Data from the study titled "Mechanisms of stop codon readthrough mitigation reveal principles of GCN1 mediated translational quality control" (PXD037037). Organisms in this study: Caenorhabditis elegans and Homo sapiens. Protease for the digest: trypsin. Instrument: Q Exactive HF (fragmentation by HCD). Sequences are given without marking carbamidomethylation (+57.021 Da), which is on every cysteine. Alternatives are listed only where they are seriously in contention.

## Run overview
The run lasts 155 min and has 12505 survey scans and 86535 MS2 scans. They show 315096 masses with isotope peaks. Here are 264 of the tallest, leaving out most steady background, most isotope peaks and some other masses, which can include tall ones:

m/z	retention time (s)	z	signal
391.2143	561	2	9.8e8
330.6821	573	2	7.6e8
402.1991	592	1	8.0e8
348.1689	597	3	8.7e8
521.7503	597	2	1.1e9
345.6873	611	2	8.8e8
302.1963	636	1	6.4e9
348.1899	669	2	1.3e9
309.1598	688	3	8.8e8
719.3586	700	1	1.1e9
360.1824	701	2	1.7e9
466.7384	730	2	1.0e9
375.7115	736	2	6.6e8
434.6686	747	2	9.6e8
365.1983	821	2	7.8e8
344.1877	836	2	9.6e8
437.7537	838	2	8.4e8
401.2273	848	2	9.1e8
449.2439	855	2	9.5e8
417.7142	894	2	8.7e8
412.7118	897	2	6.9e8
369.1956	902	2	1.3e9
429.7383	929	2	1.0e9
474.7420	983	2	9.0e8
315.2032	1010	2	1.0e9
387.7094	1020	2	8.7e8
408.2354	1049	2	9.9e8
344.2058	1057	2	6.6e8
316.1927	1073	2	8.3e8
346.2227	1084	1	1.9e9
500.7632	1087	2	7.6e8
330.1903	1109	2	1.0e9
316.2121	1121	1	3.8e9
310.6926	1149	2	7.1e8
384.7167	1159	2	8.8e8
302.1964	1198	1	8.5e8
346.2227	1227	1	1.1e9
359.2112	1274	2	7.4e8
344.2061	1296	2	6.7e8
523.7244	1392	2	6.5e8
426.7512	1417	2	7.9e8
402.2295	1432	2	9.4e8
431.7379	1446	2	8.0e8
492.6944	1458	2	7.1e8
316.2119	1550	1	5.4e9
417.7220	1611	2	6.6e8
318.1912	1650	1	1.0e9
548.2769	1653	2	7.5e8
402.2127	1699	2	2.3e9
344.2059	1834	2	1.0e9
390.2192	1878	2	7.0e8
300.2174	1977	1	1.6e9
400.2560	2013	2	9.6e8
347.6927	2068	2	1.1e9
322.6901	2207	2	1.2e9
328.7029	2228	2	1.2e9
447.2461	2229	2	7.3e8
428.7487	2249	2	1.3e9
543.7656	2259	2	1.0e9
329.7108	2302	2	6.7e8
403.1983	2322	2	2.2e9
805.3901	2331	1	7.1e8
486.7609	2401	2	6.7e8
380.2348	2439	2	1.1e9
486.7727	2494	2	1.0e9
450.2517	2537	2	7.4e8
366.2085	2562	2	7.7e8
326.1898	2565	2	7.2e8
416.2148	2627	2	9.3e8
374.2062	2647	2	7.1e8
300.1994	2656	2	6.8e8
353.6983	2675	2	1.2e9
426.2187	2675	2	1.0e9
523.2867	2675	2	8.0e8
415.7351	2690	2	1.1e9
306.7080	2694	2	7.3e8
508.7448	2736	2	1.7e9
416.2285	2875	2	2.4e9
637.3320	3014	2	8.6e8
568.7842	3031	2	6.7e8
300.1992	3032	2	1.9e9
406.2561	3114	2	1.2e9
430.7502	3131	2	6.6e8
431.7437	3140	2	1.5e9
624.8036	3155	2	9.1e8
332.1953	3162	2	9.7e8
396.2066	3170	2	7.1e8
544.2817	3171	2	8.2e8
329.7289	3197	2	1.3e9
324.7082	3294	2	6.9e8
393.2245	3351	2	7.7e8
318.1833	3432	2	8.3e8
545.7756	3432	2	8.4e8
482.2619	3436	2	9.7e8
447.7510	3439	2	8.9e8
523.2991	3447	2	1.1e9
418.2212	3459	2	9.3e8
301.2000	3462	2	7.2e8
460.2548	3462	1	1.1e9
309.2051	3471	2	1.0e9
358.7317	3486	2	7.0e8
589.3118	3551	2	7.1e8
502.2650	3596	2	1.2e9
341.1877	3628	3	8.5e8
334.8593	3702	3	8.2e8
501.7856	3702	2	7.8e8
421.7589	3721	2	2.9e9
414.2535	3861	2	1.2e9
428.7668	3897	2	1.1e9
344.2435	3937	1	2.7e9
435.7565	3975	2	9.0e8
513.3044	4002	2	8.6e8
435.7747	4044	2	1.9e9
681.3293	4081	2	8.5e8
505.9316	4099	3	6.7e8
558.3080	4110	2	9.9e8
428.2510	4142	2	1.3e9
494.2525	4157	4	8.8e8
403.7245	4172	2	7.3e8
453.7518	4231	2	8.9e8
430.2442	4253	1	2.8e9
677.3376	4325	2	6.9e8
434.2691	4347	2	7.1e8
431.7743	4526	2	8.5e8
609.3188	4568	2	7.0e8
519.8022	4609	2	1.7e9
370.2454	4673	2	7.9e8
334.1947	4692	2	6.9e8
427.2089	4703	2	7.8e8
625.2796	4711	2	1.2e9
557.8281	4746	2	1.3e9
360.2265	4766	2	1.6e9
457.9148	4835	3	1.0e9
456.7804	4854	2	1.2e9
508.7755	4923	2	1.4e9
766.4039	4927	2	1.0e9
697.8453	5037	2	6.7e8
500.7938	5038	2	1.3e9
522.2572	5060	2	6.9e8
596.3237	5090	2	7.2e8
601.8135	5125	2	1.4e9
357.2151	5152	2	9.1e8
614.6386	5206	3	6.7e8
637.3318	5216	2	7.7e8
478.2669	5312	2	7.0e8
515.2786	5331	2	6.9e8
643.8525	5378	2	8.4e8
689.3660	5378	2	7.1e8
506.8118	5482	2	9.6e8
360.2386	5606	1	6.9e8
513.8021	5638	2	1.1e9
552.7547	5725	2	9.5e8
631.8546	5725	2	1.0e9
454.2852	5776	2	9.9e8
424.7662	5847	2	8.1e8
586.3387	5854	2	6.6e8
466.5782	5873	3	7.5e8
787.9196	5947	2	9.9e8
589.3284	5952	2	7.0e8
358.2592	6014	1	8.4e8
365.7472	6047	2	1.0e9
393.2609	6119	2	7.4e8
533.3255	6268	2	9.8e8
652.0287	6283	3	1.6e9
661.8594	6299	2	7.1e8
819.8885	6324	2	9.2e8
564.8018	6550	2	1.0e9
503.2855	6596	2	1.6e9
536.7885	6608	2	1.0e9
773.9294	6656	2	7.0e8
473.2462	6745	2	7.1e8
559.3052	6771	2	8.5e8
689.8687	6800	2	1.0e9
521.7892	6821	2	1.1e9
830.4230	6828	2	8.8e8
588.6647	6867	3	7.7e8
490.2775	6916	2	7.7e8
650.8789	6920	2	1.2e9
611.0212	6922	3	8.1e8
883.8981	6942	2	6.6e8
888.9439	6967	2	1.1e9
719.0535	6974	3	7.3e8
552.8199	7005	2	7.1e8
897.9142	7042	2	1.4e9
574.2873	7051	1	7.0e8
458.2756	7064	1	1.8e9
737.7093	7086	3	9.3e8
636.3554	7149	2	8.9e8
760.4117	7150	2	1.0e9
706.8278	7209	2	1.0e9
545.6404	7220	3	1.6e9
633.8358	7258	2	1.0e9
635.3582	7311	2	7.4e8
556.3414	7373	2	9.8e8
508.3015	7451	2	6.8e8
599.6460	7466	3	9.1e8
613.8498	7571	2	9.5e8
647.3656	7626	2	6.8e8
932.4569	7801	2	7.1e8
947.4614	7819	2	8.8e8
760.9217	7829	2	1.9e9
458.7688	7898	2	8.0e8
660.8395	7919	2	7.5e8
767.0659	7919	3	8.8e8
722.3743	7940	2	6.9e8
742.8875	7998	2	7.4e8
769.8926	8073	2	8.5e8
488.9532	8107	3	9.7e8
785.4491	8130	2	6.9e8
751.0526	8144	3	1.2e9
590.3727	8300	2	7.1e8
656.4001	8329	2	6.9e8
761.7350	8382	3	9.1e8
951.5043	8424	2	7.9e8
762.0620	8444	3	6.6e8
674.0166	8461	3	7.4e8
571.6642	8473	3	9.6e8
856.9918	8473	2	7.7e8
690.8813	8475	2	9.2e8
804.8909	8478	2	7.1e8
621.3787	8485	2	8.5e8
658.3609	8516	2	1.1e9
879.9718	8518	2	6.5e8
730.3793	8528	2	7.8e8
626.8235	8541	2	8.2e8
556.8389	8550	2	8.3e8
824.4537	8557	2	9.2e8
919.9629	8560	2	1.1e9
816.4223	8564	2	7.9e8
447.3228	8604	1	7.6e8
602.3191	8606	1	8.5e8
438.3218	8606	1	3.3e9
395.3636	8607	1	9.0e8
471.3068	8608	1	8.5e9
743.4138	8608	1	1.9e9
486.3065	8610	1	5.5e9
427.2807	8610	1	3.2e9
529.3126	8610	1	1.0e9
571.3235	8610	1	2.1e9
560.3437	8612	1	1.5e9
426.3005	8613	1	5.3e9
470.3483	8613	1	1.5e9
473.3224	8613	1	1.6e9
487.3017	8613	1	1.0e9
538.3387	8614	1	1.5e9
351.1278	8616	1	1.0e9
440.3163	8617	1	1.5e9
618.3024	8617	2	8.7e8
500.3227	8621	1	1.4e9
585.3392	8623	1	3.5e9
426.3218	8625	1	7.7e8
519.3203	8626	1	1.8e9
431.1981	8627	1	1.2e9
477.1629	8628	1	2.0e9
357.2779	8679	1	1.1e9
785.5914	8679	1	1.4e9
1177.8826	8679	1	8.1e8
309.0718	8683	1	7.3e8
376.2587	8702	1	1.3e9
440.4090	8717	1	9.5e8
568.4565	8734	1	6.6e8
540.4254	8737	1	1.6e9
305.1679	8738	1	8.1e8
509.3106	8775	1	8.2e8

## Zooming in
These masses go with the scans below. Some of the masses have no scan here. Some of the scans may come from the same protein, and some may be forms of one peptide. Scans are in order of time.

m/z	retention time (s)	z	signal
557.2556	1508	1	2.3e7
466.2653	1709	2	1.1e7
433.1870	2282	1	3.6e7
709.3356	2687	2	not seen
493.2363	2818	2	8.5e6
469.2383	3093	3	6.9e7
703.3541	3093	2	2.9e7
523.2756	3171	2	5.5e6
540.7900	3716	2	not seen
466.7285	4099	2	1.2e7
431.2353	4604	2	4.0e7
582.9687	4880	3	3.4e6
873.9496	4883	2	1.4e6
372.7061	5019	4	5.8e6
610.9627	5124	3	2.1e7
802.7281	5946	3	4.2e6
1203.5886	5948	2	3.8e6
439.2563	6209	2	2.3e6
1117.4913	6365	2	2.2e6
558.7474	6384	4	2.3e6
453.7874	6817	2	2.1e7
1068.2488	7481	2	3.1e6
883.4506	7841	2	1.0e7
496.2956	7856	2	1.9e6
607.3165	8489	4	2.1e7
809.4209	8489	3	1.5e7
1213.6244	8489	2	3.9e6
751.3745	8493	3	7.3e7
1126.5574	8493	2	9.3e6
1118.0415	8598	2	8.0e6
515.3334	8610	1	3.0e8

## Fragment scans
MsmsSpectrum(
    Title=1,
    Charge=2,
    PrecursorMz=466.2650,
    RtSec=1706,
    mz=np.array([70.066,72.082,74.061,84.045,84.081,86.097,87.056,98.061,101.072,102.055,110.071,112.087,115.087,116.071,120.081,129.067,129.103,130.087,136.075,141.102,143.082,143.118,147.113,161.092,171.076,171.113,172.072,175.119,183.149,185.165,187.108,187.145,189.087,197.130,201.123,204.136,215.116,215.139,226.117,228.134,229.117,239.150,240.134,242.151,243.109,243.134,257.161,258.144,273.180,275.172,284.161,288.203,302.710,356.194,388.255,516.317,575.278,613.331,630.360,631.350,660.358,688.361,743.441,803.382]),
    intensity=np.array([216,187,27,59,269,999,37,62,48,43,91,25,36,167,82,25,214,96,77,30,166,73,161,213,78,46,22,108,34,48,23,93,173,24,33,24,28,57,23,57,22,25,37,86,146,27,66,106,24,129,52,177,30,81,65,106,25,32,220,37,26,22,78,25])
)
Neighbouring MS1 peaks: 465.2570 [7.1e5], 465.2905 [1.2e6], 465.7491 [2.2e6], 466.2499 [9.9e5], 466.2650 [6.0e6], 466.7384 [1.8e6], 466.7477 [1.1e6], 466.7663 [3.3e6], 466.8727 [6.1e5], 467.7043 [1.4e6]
Fragment ions:
147.113: y1
275.172: y2
388.255: y3
516.317: y5
630.360: y6
743.441: y7
189.087: b2
129.103: y1-H2O
130.087: y1-NH3
257.161: y2-H2O
258.144: y2-NH3
613.331: y6-NH3
171.076: b2-H2O
284.161: b3-H2O
161.092: a2
129.067: int GA
172.072: int NG
187.145: int TI-CO
197.130: int TI-H2O
215.139: int TI
228.134: int IN
242.151: int IQ
243.109: int NGA
356.194: int INGA
74.061: imm(T)
84.045: imm(Q-NH3)
84.081: imm(K-NH3)
86.097: imm(L/I)
87.056: imm(N)
101.072: imm(Q)
Possible identities:
1) STINGAIQK (firm, 99%)
Protein: alpha-glucosidase (atgp-1, Q9XVU3)

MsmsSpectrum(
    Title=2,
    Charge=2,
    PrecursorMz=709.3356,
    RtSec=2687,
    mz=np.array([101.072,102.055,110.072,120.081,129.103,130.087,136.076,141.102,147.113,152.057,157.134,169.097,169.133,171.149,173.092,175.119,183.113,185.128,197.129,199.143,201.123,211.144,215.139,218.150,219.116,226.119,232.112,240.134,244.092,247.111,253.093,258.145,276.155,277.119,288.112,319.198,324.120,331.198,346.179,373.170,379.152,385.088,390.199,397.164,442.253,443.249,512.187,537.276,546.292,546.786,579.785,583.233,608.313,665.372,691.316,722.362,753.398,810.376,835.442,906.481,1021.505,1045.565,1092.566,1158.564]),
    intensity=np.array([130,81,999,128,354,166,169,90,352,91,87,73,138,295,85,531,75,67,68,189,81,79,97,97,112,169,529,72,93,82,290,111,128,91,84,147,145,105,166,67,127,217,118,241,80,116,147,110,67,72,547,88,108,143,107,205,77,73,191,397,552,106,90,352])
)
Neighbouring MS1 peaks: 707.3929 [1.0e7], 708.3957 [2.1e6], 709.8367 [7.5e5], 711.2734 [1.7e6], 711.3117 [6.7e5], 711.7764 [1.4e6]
Fragment ions:
175.119: y1
537.276: y4
608.313: y5
722.362: y6
835.442: y7
906.481: y8
1021.505: y9
1158.564: y10
579.785: y10²⁺
397.164: b3
512.187: b4
583.233: b5
379.152: b3-H2O
232.112: a2
157.134: int AL-CO
185.128: int AL
253.093: int HD
101.072: imm(Q)
110.072: imm(H)
136.076: imm(Y)
Possible identities:
1) CVHDALNAAYQR (firm, 99%)
Protein: alpha-glucosidase (atgp-1, Q9XVU3)

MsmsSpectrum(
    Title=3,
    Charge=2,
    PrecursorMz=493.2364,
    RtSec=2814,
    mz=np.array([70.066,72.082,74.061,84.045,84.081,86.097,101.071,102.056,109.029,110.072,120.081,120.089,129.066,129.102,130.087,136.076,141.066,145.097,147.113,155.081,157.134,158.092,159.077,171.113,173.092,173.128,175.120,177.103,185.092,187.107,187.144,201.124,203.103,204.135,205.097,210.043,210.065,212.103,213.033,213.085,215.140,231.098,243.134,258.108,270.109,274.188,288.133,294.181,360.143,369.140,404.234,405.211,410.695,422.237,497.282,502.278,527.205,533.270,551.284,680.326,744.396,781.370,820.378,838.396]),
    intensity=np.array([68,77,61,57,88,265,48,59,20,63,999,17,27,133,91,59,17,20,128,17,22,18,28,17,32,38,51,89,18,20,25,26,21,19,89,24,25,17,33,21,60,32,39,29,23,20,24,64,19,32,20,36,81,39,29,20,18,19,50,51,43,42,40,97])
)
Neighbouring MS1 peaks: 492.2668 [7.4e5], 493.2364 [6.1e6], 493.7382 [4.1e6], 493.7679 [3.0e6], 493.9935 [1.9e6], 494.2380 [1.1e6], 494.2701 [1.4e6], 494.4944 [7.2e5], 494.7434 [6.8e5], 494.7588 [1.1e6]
Fragment ions:
147.113: y1
294.181: y2
422.237: y3
551.284: y4
680.326: y5
781.370: y6
838.396: y7
205.097: b2
129.102: y1-H2O
130.087: y1-NH3
405.211: y3-NH3
533.270: y4-H2O
820.378: y7-H2O
410.695: y7-H2O²⁺
288.133: b3-H2O
177.103: a2
141.066: int GT-H2O
159.077: int GT
203.103: int TE-CO
213.085: int TE-H2O
231.098: int TE
258.108: int EQ
360.143: int TEE
74.061: imm(T)
84.045: imm(E-H2O)
84.081: imm(K-NH3)
101.071: imm(Q)
102.056: imm(E)
120.081: imm(F)
Possible identities:
1) FGTEEQFK (firm, 99%)
Protein: alpha-glucosidase (atgp-1, Q9XVU3)

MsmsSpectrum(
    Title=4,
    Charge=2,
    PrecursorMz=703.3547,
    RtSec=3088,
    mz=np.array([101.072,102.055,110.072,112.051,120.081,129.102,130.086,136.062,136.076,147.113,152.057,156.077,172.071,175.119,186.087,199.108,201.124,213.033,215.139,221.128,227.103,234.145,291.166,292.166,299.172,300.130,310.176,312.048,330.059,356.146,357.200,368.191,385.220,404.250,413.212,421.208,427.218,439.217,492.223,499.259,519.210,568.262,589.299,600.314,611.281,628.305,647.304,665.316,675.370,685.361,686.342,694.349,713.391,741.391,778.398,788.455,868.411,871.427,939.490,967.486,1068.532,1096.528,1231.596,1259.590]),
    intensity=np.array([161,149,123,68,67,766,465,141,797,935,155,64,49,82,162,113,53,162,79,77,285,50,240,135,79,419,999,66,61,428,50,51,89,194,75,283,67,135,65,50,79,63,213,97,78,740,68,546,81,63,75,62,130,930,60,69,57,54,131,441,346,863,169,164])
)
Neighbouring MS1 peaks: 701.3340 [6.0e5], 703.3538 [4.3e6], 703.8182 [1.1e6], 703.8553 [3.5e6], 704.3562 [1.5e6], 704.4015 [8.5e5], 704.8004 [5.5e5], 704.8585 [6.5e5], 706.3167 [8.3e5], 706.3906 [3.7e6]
Fragment ions:
147.113: y1
310.176: y2
439.217: y3
568.262: y4
665.316: y5
778.398: y6
589.299: y9²⁺
385.220: b3
499.259: b4
628.305: b5
741.391: b6
967.486: b8
1096.528: b9
1259.590: b10
129.102: y1-H2O
130.086: y1-NH3
292.166: y2-H2O
421.208: y3-H2O
647.304: y5-H2O
368.191: b3-NH3
611.281: b5-NH3
201.124: a2
600.314: a5
713.391: a6
939.490: a8
1068.532: a9
1231.596: a10
694.349: precursor-H2O²⁺
199.108: int PE-CO
227.103: int PE
356.146: int PEE
519.210: int PEEY
102.055: imm(E)
136.076: imm(Y)
Possible identities:
1) IDRNEIPEEYK (firm, 99%)
Protein: MICOS complex subunit MIC19 (chch-3, Q21551)

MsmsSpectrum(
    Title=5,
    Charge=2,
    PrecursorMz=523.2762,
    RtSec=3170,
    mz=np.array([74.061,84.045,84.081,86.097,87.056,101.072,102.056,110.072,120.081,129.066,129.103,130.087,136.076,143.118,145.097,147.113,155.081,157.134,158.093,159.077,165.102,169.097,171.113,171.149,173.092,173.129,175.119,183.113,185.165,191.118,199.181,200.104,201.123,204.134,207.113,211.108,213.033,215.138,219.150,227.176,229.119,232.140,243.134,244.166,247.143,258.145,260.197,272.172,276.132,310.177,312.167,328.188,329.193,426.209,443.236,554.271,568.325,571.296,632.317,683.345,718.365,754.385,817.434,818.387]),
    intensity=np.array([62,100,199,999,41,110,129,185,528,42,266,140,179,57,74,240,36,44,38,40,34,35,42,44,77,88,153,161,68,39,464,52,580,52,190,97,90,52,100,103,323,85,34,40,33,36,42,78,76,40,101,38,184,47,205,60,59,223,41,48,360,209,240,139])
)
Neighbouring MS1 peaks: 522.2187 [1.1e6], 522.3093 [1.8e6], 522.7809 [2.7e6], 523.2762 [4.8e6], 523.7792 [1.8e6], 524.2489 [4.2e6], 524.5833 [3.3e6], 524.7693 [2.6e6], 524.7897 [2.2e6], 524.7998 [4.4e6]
Fragment ions:
175.119: y1
232.140: y2
329.193: y3
443.236: y4
571.296: y5
718.365: y6
817.434: y7
229.119: b2
328.188: b3
158.093: y1-NH3
312.167: y3-NH3
426.209: y4-NH3
554.271: y5-NH3
211.108: b2-H2O
310.177: b3-H2O
102.056: a1
201.123: a2
84.045: imm(E-H2O)
87.056: imm(N)
101.072: imm(Q)
120.081: imm(F)
Possible identities:
1) EVVFQNPGR (firm, 99%)
Protein: Uncharacterized protein (CELE_F47B10.5, Q20505)

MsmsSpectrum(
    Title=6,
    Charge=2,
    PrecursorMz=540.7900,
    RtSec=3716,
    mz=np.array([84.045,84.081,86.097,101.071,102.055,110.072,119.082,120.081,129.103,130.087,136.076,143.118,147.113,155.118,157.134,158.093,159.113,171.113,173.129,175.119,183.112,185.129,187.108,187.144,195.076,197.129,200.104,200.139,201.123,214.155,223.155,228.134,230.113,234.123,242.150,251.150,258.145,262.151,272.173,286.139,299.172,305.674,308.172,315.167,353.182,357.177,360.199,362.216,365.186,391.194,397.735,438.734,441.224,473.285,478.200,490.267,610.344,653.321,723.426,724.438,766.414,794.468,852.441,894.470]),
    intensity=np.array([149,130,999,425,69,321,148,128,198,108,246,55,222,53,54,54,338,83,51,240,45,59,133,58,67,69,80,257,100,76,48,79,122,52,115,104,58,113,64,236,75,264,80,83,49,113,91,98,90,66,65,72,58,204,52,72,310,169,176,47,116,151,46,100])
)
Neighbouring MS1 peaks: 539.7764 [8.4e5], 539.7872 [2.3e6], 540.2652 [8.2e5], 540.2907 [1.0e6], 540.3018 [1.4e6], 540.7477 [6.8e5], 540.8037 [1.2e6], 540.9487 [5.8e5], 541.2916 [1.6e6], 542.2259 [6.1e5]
Fragment ions:
175.119: y1
262.151: y2
391.194: y3
490.267: y4
653.321: y5
766.414: y6
894.470: y7
187.108: b2
315.167: b3
158.093: y1-NH3
438.734: y7-H2O²⁺
159.113: a2
84.045: imm(E-H2O)
86.097: imm(L/I)
101.071: imm(Q)
102.055: imm(E)
136.076: imm(Y)
Possible identities:
1) SVQIYVESR (firm, 99%)
Protein: alpha-glucosidase (atgp-1, Q9XVU3)

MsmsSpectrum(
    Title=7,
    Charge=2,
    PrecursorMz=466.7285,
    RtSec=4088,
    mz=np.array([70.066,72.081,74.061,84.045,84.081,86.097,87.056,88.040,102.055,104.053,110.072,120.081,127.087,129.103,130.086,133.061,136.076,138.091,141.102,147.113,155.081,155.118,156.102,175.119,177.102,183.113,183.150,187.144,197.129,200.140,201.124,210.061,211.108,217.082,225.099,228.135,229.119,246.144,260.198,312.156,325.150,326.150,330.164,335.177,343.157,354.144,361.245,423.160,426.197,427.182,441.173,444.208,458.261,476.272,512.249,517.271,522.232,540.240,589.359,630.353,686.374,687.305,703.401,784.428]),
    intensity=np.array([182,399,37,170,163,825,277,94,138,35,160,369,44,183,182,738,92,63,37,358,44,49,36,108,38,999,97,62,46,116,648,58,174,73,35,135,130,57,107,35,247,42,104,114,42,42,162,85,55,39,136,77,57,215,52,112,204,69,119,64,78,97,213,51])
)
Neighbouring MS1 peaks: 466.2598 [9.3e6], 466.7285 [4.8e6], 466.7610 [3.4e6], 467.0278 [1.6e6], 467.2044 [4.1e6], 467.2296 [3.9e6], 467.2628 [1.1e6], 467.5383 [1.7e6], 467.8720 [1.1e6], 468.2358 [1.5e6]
Fragment ions:
133.061: y1
246.144: y2
217.082: b2
354.144: b3
441.173: b4
540.240: b5
687.305: b6
228.135: y2-H2O
229.119: y2-NH3
423.160: b4-H2O
522.232: b5-H2O
88.040: a1
512.249: a5
72.081: imm(V)
74.061: imm(T)
86.097: imm(L/I)
87.056: imm(N)
110.072: imm(H)
120.081: imm(F)
Possible identities:
1) DTHSVFLN (firm, 98%)
Protein: Dolichyl-diphosphooligosaccharide--protein glycosyltransferase 48 kDa subunit (ostb-1, P45971)

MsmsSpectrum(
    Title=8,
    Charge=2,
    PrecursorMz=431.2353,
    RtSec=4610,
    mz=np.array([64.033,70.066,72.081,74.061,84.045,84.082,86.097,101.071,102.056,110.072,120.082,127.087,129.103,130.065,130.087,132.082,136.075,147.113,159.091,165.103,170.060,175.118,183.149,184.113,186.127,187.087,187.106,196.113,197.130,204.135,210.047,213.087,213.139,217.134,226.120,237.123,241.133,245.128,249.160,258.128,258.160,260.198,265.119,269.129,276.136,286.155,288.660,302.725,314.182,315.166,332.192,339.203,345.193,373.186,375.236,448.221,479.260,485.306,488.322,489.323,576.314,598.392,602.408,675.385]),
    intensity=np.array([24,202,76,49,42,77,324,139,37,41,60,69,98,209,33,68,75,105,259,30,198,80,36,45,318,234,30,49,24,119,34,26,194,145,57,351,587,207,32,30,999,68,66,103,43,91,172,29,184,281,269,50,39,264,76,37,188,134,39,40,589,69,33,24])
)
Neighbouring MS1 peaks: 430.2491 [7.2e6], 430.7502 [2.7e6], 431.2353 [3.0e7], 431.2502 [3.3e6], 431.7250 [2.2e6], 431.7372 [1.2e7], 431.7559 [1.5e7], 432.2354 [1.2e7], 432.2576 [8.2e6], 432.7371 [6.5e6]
Fragment ions:
147.113: y1
204.135: y2
332.192: y3
479.260: y4
576.314: y5
288.660: y5²⁺
675.385: y6
286.155: b2
129.103: y1-H2O
130.087: y1-NH3
187.106: y2-NH3
314.182: y3-H2O
315.166: y3-NH3
258.160: a2
197.130: int VP
217.134: int PF-CO
245.128: int PF
276.136: int FQ
373.186: int PFQ
70.066: imm(P)
72.081: imm(V)
84.045: imm(Q-NH3)
84.082: imm(K-NH3)
101.071: imm(Q)
120.082: imm(F)
159.091: imm(W)
Possible identities:
1) WVPFQGK (firm, 99%)
Protein: Dolichyl-diphosphooligosaccharide--protein glycosyltransferase 48 kDa subunit (ostb-1, P45971)

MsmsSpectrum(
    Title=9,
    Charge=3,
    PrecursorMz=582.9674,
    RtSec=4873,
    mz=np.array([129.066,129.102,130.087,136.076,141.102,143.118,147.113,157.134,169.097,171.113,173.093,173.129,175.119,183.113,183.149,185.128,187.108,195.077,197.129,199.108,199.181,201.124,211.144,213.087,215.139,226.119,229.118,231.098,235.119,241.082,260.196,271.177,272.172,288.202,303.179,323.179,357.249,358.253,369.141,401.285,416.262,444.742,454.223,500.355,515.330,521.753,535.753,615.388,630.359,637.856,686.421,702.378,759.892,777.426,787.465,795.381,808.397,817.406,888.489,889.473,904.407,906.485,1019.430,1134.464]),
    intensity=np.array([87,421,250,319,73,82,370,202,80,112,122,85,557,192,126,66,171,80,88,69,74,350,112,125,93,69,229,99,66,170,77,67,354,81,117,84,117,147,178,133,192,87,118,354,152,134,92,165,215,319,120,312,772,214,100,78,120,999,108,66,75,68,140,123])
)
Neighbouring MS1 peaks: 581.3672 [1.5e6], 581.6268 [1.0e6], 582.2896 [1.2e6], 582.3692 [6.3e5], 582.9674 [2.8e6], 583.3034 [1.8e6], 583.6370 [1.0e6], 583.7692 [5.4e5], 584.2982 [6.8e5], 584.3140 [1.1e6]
Fragment ions:
175.119: y1
288.202: y2
401.285: y3
500.355: y4
615.388: y5
686.421: y6
787.465: y7
637.856: y11²⁺
702.378: y12²⁺
759.892: y13²⁺
817.406: y14²⁺
229.118: b2
271.177: y2-NH3
808.397: y14-H2O²⁺
201.124: a2
173.093: int TA
213.087: int ET-H2O
231.098: int ET
Possible identities:
1) LDDETRETTADVLIR (firm, 99%)
Protein: CDK5RAP3 protein homolog (cdkr-3, Q9U2Y2)
Probably co-isolated: EEQFDVLQR (2+, m/z 582.29): y2 303.179, y3 416.262, y4 515.330, y5 630.359, y6 777.426

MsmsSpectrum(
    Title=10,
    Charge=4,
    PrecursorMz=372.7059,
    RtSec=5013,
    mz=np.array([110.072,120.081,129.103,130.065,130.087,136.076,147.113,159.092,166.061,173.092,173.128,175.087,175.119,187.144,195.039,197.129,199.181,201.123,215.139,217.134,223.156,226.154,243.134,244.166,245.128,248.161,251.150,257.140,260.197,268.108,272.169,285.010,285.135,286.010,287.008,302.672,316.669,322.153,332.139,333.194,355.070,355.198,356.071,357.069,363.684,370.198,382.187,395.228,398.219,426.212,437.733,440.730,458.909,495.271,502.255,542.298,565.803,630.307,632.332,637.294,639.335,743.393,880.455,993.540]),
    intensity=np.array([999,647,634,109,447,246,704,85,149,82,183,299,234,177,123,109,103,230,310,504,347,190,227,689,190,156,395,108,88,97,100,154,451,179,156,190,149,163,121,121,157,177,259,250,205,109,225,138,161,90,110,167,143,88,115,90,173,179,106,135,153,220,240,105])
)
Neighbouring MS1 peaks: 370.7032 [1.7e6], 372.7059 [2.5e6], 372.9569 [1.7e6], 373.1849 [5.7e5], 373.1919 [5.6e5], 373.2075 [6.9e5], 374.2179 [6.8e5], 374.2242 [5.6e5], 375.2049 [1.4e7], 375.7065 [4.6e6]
Fragment ions:
147.113: y1
244.166: y2
630.307: y5
743.393: y6
880.455: y7
440.730: y7²⁺
993.540: y8
565.803: y9²⁺
639.335: y10²⁺
458.909: y11³⁺
495.271: b4
129.103: y1-H2O
130.087: y1-NH3
226.154: y2-H2O
355.198: y3-NH3
363.684: y6-NH3²⁺
382.187: int PFH
398.219: int FHI
632.332: int PFHIH
110.072: imm(H)
120.081: imm(F)
Possible identities:
1) IPFHIHLEEQPK (firm, 99%)
Protein: Amidohydrolase-related domain-containing protein (cpin-1, Q20166)

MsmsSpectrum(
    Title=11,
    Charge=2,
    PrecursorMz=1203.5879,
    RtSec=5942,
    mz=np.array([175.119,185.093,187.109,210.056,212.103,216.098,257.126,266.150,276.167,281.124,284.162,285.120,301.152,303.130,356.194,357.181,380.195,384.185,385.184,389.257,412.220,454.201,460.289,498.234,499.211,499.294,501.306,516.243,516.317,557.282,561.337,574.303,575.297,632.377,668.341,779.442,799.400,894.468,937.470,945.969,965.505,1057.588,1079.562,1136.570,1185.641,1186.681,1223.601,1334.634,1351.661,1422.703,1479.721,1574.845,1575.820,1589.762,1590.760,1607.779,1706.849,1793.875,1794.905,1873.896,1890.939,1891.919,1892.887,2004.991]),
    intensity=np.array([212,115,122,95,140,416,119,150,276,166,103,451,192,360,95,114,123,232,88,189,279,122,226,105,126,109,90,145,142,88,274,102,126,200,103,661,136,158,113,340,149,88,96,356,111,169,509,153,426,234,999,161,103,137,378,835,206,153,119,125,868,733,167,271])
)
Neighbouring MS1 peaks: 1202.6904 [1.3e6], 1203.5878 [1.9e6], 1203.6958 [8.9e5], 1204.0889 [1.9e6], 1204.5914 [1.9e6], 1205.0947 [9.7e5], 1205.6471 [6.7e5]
Fragment ions:
175.119: y1
276.167: y2
460.289: y4
561.337: y5
632.377: y6
779.442: y7
894.468: y8
965.505: y9
1136.570: y11
1223.601: y12
1351.661: y13
1422.703: y14
1479.721: y15
1607.779: y16
1706.849: y17
1793.875: y18
1890.939: y19
945.969: y19²⁺
2004.991: y20
216.098: b2
303.130: b3
516.243: b5
799.400: b8
1334.634: y13-NH3
1589.762: y16-H2O
1590.760: y16-NH3
1873.896: y19-NH3
285.120: b3-H2O
384.185: b4-H2O
498.234: b5-H2O
499.211: b5-NH3
185.093: int PS
187.109: int SV
212.103: int NP
257.126: int QGA
266.150: int PSV-H2O
284.162: int PSV
301.152: int NSV
356.194: int VQGA
385.184: int QGAQ
412.220: int PSVQ
Possible identities:
1) TNSVNPSVQGAQSGNADFATAITR (firm, 99%)
Protein: Dolichyl-diphosphooligosaccharide--protein glycosyltransferase 48 kDa subunit (ostb-1, P45971)

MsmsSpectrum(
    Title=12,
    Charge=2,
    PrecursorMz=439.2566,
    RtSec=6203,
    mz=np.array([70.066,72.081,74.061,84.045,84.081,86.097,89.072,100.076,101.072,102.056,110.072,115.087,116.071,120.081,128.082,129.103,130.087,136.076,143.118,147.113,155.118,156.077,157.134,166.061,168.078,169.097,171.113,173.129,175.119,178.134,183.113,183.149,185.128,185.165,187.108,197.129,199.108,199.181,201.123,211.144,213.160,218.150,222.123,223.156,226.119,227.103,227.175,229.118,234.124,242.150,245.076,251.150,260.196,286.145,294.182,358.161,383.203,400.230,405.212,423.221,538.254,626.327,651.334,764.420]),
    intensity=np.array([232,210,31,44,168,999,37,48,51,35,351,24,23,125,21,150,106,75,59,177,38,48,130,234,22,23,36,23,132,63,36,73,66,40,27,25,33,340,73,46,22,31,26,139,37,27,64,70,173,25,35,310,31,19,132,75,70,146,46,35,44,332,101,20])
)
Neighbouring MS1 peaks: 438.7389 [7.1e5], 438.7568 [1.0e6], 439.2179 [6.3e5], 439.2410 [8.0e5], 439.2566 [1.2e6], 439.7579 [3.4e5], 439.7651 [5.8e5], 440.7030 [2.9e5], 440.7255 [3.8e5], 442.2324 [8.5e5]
Fragment ions:
147.113: y1
294.182: y2
423.221: y3
538.254: y4
651.334: y5
764.420: y6
227.175: b2
129.103: y1-H2O
130.087: y1-NH3
405.212: y3-H2O
199.181: a2
358.161: int IDE
84.045: imm(E-H2O)
84.081: imm(K-NH3)
86.097: imm(L/I)
102.056: imm(E)
120.081: imm(F)
Possible identities:
1) LIIDEFK (tentative, 50%)
2) IIIDEFK (tentative, 50%)
Protein: Mediator of RNA polymerase II transcription subunit 22 (mdt-22, Q23679)

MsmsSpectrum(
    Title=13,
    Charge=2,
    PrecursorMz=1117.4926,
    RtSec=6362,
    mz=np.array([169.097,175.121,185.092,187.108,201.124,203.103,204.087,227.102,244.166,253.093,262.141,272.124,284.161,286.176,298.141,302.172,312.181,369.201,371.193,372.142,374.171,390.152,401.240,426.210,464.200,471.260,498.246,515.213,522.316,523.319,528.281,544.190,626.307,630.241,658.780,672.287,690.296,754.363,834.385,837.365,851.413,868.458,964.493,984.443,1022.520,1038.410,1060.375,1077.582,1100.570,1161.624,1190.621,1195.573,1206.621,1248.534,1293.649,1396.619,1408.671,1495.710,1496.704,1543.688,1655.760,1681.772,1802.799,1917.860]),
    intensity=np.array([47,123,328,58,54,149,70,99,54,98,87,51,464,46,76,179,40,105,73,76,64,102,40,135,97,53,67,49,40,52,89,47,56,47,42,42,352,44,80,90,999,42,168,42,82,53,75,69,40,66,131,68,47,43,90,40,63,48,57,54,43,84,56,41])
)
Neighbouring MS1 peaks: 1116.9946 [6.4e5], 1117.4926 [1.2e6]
Fragment ions:
262.141: y2
464.200: y4
690.296: y6
837.365: y7
984.443: y8
253.093: b2
390.152: b3
1038.410: b10
1248.534: b12
672.287: y6-H2O
372.142: b3-H2O
Possible identities:
1) DHHGFSGNDAPIFFPESDDK at M+2 (good, 90%)
Protein: alpha-glucosidase (atgp-1, Q9XVU3)

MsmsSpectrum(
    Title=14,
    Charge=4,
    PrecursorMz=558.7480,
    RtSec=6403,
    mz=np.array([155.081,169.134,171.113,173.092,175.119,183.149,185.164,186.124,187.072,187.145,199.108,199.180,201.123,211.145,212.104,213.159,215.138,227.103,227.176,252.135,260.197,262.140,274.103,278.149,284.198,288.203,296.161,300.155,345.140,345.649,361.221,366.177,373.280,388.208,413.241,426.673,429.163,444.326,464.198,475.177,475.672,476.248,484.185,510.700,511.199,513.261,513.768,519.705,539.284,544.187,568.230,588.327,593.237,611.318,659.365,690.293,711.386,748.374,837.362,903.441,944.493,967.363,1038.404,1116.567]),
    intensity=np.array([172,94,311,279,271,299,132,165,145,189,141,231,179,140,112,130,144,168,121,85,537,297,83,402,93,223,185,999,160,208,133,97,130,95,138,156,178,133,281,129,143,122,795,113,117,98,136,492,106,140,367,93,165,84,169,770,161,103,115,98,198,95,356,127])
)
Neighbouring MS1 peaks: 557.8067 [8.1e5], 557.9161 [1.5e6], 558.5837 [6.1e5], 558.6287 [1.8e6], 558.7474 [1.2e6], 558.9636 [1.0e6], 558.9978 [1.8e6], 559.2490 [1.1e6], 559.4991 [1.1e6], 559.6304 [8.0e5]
Fragment ions:
262.140: y2
464.198: y4
593.237: y5
690.293: y6
345.649: y6²⁺
837.362: y7
426.673: b8²⁺
967.363: b9
484.185: b9²⁺
1038.404: b10
519.705: b10²⁺
568.230: b11²⁺
429.163: b4-H2O
475.177: b9-H2O²⁺
475.672: b9-NH3²⁺
510.700: b10-H2O²⁺
544.187: int PESDD
511.199: b10-H2O²⁺ M+1
Possible identities:
1) DHHGFSGNDAPIFFPESDDK (good, 90%)
Protein: alpha-glucosidase (atgp-1, Q9XVU3)

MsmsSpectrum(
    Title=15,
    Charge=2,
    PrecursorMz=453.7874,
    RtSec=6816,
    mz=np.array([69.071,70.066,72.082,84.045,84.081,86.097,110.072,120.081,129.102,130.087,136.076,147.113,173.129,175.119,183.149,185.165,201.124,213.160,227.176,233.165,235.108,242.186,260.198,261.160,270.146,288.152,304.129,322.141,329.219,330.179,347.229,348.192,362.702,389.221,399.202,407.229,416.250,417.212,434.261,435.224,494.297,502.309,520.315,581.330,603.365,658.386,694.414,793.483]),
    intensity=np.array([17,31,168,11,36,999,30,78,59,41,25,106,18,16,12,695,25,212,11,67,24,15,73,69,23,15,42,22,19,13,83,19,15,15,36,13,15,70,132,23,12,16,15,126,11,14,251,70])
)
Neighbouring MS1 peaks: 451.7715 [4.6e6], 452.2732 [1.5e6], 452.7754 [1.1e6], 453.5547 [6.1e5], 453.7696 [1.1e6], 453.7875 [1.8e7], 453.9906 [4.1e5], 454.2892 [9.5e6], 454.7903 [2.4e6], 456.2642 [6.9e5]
Fragment ions:
147.113: y1
260.198: y2
347.229: y3
434.261: y4
581.330: y5
694.414: y6
793.483: y7
213.160: b2
129.102: y1-H2O
130.087: y1-NH3
242.186: y2-H2O
329.219: y3-H2O
416.250: y4-H2O
185.165: a2
173.129: int SL-CO
201.124: int SL
233.165: int LF-CO
235.108: int FS
261.160: int LF
304.129: int FSS-H2O
322.141: int FSS
330.179: int LFS-H2O
348.192: int LFS
435.224: int LFSS
72.082: imm(V)
84.081: imm(K-NH3)
86.097: imm(L/I)
120.081: imm(F)
Possible identities:
1) IVLFSSLK (firm, 99%)
Protein: alpha-glucosidase (atgp-1, Q9XVU3)

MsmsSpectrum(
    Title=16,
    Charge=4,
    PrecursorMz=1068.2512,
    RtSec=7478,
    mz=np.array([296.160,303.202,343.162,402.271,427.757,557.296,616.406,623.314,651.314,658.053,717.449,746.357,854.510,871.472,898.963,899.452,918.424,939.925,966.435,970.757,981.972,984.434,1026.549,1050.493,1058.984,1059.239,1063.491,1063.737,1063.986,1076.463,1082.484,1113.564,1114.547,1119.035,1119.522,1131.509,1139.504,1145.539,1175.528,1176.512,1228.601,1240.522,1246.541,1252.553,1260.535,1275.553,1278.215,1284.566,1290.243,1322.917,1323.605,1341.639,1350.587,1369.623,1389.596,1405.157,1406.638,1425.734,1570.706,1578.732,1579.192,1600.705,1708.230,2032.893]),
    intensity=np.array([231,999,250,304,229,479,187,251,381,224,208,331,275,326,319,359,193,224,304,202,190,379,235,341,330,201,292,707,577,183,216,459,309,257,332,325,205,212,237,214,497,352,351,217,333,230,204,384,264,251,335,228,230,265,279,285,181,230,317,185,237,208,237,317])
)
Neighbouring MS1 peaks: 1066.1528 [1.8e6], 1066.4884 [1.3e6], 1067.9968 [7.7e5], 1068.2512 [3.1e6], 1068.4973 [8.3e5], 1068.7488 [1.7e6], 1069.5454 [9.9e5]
Fragment ions:
303.202: y3
402.271: y4
616.406: y6
717.449: y7
854.510: y8
427.757: y8²⁺
1026.549: y10
557.296: y11²⁺
1228.601: y12
981.972: y18²⁺
1050.493: y19²⁺
1119.035: y20²⁺
746.357: y20³⁺
1405.157: y26²⁺
651.314: b6
984.434: b9
1131.509: b10
1260.535: b11
1389.596: b12
2032.893: b19
1708.230: b31²⁺
1322.917: b36³⁺
1425.734: y14-NH3
296.160: b3-H2O
966.435: b9-H2O
1600.705: b15-H2O
1076.463: b20-H2O²⁺
623.314: a6
1063.491: precursor-H2O⁴⁺
1063.737: precursor-NH3⁴⁺
1063.986: precursor-NH3⁴⁺ M+1
Possible identities:
1) EIAAEHGFEFEEAGTSVIDHHNYDQTLDSGDHTTLVVGK at M+1 (good, 90%)
Protein: Dolichyl-diphosphooligosaccharide--protein glycosyltransferase 48 kDa subunit (ostb-1, P45971)

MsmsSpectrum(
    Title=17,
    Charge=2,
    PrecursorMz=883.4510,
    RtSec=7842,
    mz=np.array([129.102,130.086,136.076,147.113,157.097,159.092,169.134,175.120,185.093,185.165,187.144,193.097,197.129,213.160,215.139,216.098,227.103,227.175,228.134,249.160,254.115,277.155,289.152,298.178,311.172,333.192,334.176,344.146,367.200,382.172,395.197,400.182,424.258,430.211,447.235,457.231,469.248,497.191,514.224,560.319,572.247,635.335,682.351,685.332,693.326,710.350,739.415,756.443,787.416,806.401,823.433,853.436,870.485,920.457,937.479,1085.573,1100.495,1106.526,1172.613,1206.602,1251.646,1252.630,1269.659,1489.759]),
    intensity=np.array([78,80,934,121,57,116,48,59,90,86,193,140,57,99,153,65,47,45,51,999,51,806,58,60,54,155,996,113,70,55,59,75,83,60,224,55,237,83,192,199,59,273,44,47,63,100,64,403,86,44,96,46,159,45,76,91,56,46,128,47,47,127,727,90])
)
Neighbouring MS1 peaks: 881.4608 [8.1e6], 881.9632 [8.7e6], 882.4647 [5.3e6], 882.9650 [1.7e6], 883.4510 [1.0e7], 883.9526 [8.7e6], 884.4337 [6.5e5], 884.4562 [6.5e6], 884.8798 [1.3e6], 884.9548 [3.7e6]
Fragment ions:
147.113: y1
333.192: y2
447.235: y3
560.319: y4
756.443: y6
870.485: y7
1085.573: y9
1172.613: y10
1269.659: y11
635.335: y11²⁺
277.155: b2
334.176: b3
129.102: y1-H2O
130.086: y1-NH3
430.211: y3-NH3
739.415: y6-NH3
1251.646: y11-H2O
1252.630: y11-NH3
249.160: a2
157.097: int PS-CO
169.134: int PV-CO
185.093: int PS
185.165: int VL-CO
197.129: int PV
213.160: int VL
216.098: int SQ
228.134: int LN
311.172: int NPV
400.182: int PSSQ
424.258: int NPVL
514.224: int PSSQN
136.076: imm(Y)
159.092: imm(W)
Possible identities:
1) YLGYPSSQNPVLNWK (firm, 99%)
Protein: alpha-glucosidase (atgp-1, Q9XVU3)

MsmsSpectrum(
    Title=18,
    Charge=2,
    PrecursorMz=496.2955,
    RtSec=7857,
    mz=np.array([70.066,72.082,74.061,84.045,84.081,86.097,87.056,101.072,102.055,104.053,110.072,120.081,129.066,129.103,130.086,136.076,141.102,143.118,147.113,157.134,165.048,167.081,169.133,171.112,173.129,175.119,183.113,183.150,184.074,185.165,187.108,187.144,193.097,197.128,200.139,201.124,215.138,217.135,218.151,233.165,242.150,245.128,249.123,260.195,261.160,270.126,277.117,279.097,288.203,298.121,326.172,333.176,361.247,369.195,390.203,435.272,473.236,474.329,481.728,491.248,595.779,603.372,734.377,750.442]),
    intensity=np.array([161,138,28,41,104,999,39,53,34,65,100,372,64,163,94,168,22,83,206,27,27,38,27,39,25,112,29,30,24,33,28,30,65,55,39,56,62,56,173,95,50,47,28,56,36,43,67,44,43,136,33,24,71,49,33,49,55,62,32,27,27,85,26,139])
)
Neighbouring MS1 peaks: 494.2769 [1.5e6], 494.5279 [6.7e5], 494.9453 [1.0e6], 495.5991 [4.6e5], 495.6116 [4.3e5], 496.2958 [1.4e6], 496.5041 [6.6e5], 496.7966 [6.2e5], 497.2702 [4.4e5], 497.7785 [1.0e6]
Fragment ions:
147.113: y1
260.195: y2
361.247: y3
474.329: y4
603.372: y5
750.442: y6
129.066: b2
242.150: b3
129.103: y1-H2O
130.086: y1-NH3
101.072: a2
143.118: int GL-CO
171.112: int GL
187.144: int LT-CO
197.128: int LT-H2O
215.138: int LT
233.165: int LF-CO
249.123: int FE-CO
261.160: int LF
277.117: int FE
390.203: int LFE
491.248: int FELT
74.061: imm(T)
84.045: imm(E-H2O)
84.081: imm(K-NH3)
86.097: imm(L/I)
102.055: imm(E)
120.081: imm(F)
Possible identities:
1) AGLFELTIK (firm, 99%)
Protein: Mediator of RNA polymerase II transcription subunit 21 (CELE_Y49F6C.8, Q9TYJ3)

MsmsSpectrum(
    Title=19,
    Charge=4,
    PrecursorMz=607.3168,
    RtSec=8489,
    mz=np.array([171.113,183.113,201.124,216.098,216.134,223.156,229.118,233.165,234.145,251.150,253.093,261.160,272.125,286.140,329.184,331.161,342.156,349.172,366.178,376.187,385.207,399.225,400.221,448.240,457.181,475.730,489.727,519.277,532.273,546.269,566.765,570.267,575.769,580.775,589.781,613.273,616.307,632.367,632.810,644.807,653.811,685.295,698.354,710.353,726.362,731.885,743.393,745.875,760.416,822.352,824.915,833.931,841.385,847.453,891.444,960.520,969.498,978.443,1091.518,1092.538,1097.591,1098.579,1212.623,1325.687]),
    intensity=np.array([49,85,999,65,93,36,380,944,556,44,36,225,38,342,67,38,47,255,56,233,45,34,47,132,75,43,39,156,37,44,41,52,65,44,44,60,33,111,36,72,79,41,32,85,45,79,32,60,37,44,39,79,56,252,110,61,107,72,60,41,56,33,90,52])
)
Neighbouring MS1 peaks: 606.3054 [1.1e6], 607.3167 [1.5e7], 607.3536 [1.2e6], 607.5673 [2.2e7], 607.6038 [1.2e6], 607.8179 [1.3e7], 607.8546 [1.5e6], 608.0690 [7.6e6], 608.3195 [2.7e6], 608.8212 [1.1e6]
Fragment ions:
234.145: y2
349.172: y3
448.240: y4
519.277: y5
632.367: y6
760.416: y7
847.453: y8
1097.591: y10
1212.623: y11
731.885: y13²⁺
891.444: y16²⁺
969.498: y18²⁺
261.160: b2
376.187: b3
216.134: y2-H2O
331.161: y3-H2O
743.393: y7-NH3
824.915: b15-H2O²⁺
233.165: a2
171.113: int LG
183.113: int IS-H2O
201.124: int IS
216.098: int SQ
223.156: int HI-CO
229.118: int LD
251.150: int HI
253.093: int DH
272.125: int GVD
286.140: int DLG
329.184: int ISQ
342.156: int GFH
366.178: int HID
385.207: int DLGV
399.225: int LDLG
400.221: int SQLA
457.181: int DGFH
Possible identities:
1) FLDLGVDGFHIDHISQLAVDSK (firm, 99%)
Protein: alpha-glucosidase (atgp-1, Q9XVU3)

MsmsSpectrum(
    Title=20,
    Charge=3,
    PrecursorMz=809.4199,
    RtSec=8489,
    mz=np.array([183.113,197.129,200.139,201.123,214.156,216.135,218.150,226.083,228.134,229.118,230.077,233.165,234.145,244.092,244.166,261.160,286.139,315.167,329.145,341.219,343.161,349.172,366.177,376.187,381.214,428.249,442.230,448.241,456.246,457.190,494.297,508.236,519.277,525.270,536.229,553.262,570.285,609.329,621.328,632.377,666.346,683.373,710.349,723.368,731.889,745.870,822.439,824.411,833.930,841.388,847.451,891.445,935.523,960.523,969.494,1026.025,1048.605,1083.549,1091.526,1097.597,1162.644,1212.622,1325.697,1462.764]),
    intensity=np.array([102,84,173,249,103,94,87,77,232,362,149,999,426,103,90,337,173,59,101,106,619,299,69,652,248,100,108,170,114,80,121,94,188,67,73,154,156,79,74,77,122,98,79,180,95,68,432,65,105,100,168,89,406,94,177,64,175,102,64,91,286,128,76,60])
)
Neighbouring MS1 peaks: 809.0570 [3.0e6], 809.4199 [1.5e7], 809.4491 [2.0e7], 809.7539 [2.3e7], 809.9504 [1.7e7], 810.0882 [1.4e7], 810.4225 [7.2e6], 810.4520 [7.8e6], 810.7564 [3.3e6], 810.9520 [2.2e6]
Same neutral mass as scan 19, in a different charge state and at about the same time. Recurring here: that scan's y4, y5, y8, y10, y11, y13²⁺, y16²⁺ and y18²⁺.
Fragment ions:
234.145: y2
349.172: y3
448.241: y4
519.277: y5
847.451: y8
1097.597: y10
1212.622: y11
1325.697: y12
1462.764: y13
731.889: y13²⁺
891.445: y16²⁺
969.494: y18²⁺
1026.025: y19²⁺
1083.549: y20²⁺
261.160: b2
376.187: b3
216.135: y2-H2O
723.368: y13-NH3²⁺
233.165: a2
183.113: int IS-H2O
201.123: int IS
229.118: int LD
286.139: int DLG
329.145: int GVDG
366.177: int HID
Possible identities:
1) FLDLGVDGFHIDHISQLAVDSK (firm, 99%)
Protein: alpha-glucosidase (atgp-1, Q9XVU3)

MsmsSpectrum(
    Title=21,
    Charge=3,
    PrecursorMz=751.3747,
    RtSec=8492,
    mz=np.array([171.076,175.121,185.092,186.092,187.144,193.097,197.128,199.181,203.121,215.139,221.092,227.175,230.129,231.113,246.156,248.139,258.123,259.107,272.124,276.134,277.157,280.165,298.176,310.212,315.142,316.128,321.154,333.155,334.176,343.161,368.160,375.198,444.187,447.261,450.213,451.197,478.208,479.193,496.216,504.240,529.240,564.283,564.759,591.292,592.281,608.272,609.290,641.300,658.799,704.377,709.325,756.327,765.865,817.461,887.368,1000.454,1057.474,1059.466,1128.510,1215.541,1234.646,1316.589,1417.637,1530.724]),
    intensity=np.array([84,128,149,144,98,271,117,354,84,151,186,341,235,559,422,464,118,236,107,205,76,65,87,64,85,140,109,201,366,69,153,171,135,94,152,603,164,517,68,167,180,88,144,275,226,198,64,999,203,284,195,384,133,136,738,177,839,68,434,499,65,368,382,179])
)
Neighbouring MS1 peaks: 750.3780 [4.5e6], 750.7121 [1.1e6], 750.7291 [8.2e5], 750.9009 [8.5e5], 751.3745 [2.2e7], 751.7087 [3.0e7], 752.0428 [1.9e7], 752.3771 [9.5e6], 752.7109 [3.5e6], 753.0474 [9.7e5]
Fragment ions:
175.121: y1
246.156: y2
375.198: y3
504.240: y4
641.300: y5
321.154: y5²⁺
756.327: y6
887.368: y7
444.187: y7²⁺
1000.454: y8
1057.474: y9
529.240: y9²⁺
1128.510: y10
564.759: y10²⁺
1215.541: y11
608.272: y11²⁺
1316.589: y12
658.799: y12²⁺
1417.637: y13
709.325: y13²⁺
1530.724: y14
765.865: y14²⁺
276.134: b2
333.155: b3
496.216: b4
258.123: b2-H2O
259.107: b2-NH3
315.142: b3-H2O
316.128: b3-NH3
478.208: b4-H2O
479.193: b4-NH3
591.292: b5-H2O
592.281: b5-NH3
704.377: b6-H2O
817.461: b7-H2O
1234.646: b12-H2O
248.139: a2
187.144: int LT-CO
193.097: int GY-CO
197.128: int LT-H2O
199.181: int LI-CO
215.139: int LT
221.092: int GY
227.175: int LI
334.176: int GYL
368.160: int FGY
447.261: int GYLI
Possible identities:
1) QFGYLILTTSAGIMDHEEAR (firm, 99%)
Protein: Ribosomal Protein, Small subunit (rps-15a, O17218)

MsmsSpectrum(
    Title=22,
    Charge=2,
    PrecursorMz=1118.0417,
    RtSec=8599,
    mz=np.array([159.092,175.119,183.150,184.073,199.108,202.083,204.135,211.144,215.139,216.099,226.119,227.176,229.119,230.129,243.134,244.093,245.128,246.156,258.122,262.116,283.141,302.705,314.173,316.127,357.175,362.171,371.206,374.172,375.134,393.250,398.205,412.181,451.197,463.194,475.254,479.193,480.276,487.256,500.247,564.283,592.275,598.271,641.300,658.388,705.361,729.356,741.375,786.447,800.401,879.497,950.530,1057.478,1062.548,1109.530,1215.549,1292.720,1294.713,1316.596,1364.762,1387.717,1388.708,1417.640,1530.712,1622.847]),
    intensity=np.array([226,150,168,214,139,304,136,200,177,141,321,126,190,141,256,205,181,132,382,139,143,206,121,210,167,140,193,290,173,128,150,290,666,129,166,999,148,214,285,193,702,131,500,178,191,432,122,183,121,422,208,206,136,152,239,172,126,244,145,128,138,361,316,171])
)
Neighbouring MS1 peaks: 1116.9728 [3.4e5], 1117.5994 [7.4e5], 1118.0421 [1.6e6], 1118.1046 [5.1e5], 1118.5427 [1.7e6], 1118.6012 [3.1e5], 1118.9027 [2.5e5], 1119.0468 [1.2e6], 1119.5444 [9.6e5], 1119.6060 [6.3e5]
Against scan 21, the neutral mass is about 17.03 Da lighter. Shared peaks include scan 21's y1, y2, y5, y9, y11, y12, y13 and y14. Shifted by that mass: that scan's b3 to 316.127, b4 to 479.193.
Fragment ions:
175.119: y1
246.156: y2
641.300: y5
1057.478: y9
1215.549: y11
1316.596: y12
1417.640: y13
1530.712: y14
316.127: b3
479.193: b4
592.275: b5
705.361: b6
451.197: a4
564.283: a5
1109.530: precursor-NH3²⁺
216.099: int SAG
Possible identities:
1) [Gln->pyro-Glu]-QFGYLILTTSAGIMDHEEAR (firm, 99%)
Protein: Ribosomal Protein, Small subunit (rps-15a, O17218)

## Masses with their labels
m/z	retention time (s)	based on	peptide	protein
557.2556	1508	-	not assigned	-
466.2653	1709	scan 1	STINGAIQK	atgp-1
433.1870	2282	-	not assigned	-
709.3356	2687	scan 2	CVHDALNAAYQR	atgp-1
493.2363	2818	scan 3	FGTEEQFK	atgp-1
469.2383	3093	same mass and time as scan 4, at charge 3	IDRNEIPEEYK	chch-3
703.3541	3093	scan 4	IDRNEIPEEYK	chch-3
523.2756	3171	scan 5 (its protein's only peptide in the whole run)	EVVFQNPGR	Uncharacterized protein (Q20505) (rests on one peptide)
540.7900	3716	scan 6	SVQIYVESR	atgp-1
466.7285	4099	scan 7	DTHSVFLN	ostb-1
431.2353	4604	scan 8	WVPFQGK	ostb-1
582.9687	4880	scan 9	LDDETRETTADVLIR	cdkr-3
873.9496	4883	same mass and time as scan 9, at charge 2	LDDETRETTADVLIR	cdkr-3
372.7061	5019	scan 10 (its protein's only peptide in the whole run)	IPFHIHLEEQPK	cpin-1 (rests on one peptide)
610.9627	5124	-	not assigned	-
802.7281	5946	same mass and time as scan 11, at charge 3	TNSVNPSVQGAQSGNADFATAITR	ostb-1
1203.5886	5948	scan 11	TNSVNPSVQGAQSGNADFATAITR	ostb-1
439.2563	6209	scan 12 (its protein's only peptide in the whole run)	LIIDEFK (I or L uncertain)	mdt-22 (rests on one peptide)
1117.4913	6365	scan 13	DHHGFSGNDAPIFFPESDDK at M+2	atgp-1
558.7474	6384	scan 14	DHHGFSGNDAPIFFPESDDK	atgp-1
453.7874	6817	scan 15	IVLFSSLK	atgp-1
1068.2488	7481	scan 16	EIAAEHGFEFEEAGTSVIDHHNYDQTLDSGDHTTLVVGK at M+1	ostb-1
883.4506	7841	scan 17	YLGYPSSQNPVLNWK	atgp-1
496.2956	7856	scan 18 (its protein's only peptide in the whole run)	AGLFELTIK	Mediator of RNA polymerase II transcription subunit 21 (Q9TYJ3) (rests on one peptide)
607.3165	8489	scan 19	FLDLGVDGFHIDHISQLAVDSK	atgp-1
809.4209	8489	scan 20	FLDLGVDGFHIDHISQLAVDSK	atgp-1
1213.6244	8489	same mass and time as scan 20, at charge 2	FLDLGVDGFHIDHISQLAVDSK	atgp-1
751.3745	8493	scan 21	QFGYLILTTSAGIMDHEEAR	rps-15a
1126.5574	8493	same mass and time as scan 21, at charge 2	QFGYLILTTSAGIMDHEEAR	rps-15a
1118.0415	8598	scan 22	[Gln->pyro-Glu]-QFGYLILTTSAGIMDHEEAR	rps-15a
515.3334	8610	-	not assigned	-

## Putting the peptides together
- Scans 1, 2, 3, 6, 13, 14, 15, 17, 19 and 20: 8 peptides of alpha-glucosidase (atgp-1, Q9XVU3). These scans cover residues 170-177, 240-254, 260-290, 308-316, 324-331, 369-380 and 457-476 of its 613 residues.
- Scans 7, 8, 11 and 16: 4 peptides of Dolichyl-diphosphooligosaccharide--protein glycosyltransferase 48 kDa subunit (ostb-1, P45971). These scans cover residues 34-41, 116-154, 251-274 and 323-329 of its 445 residues.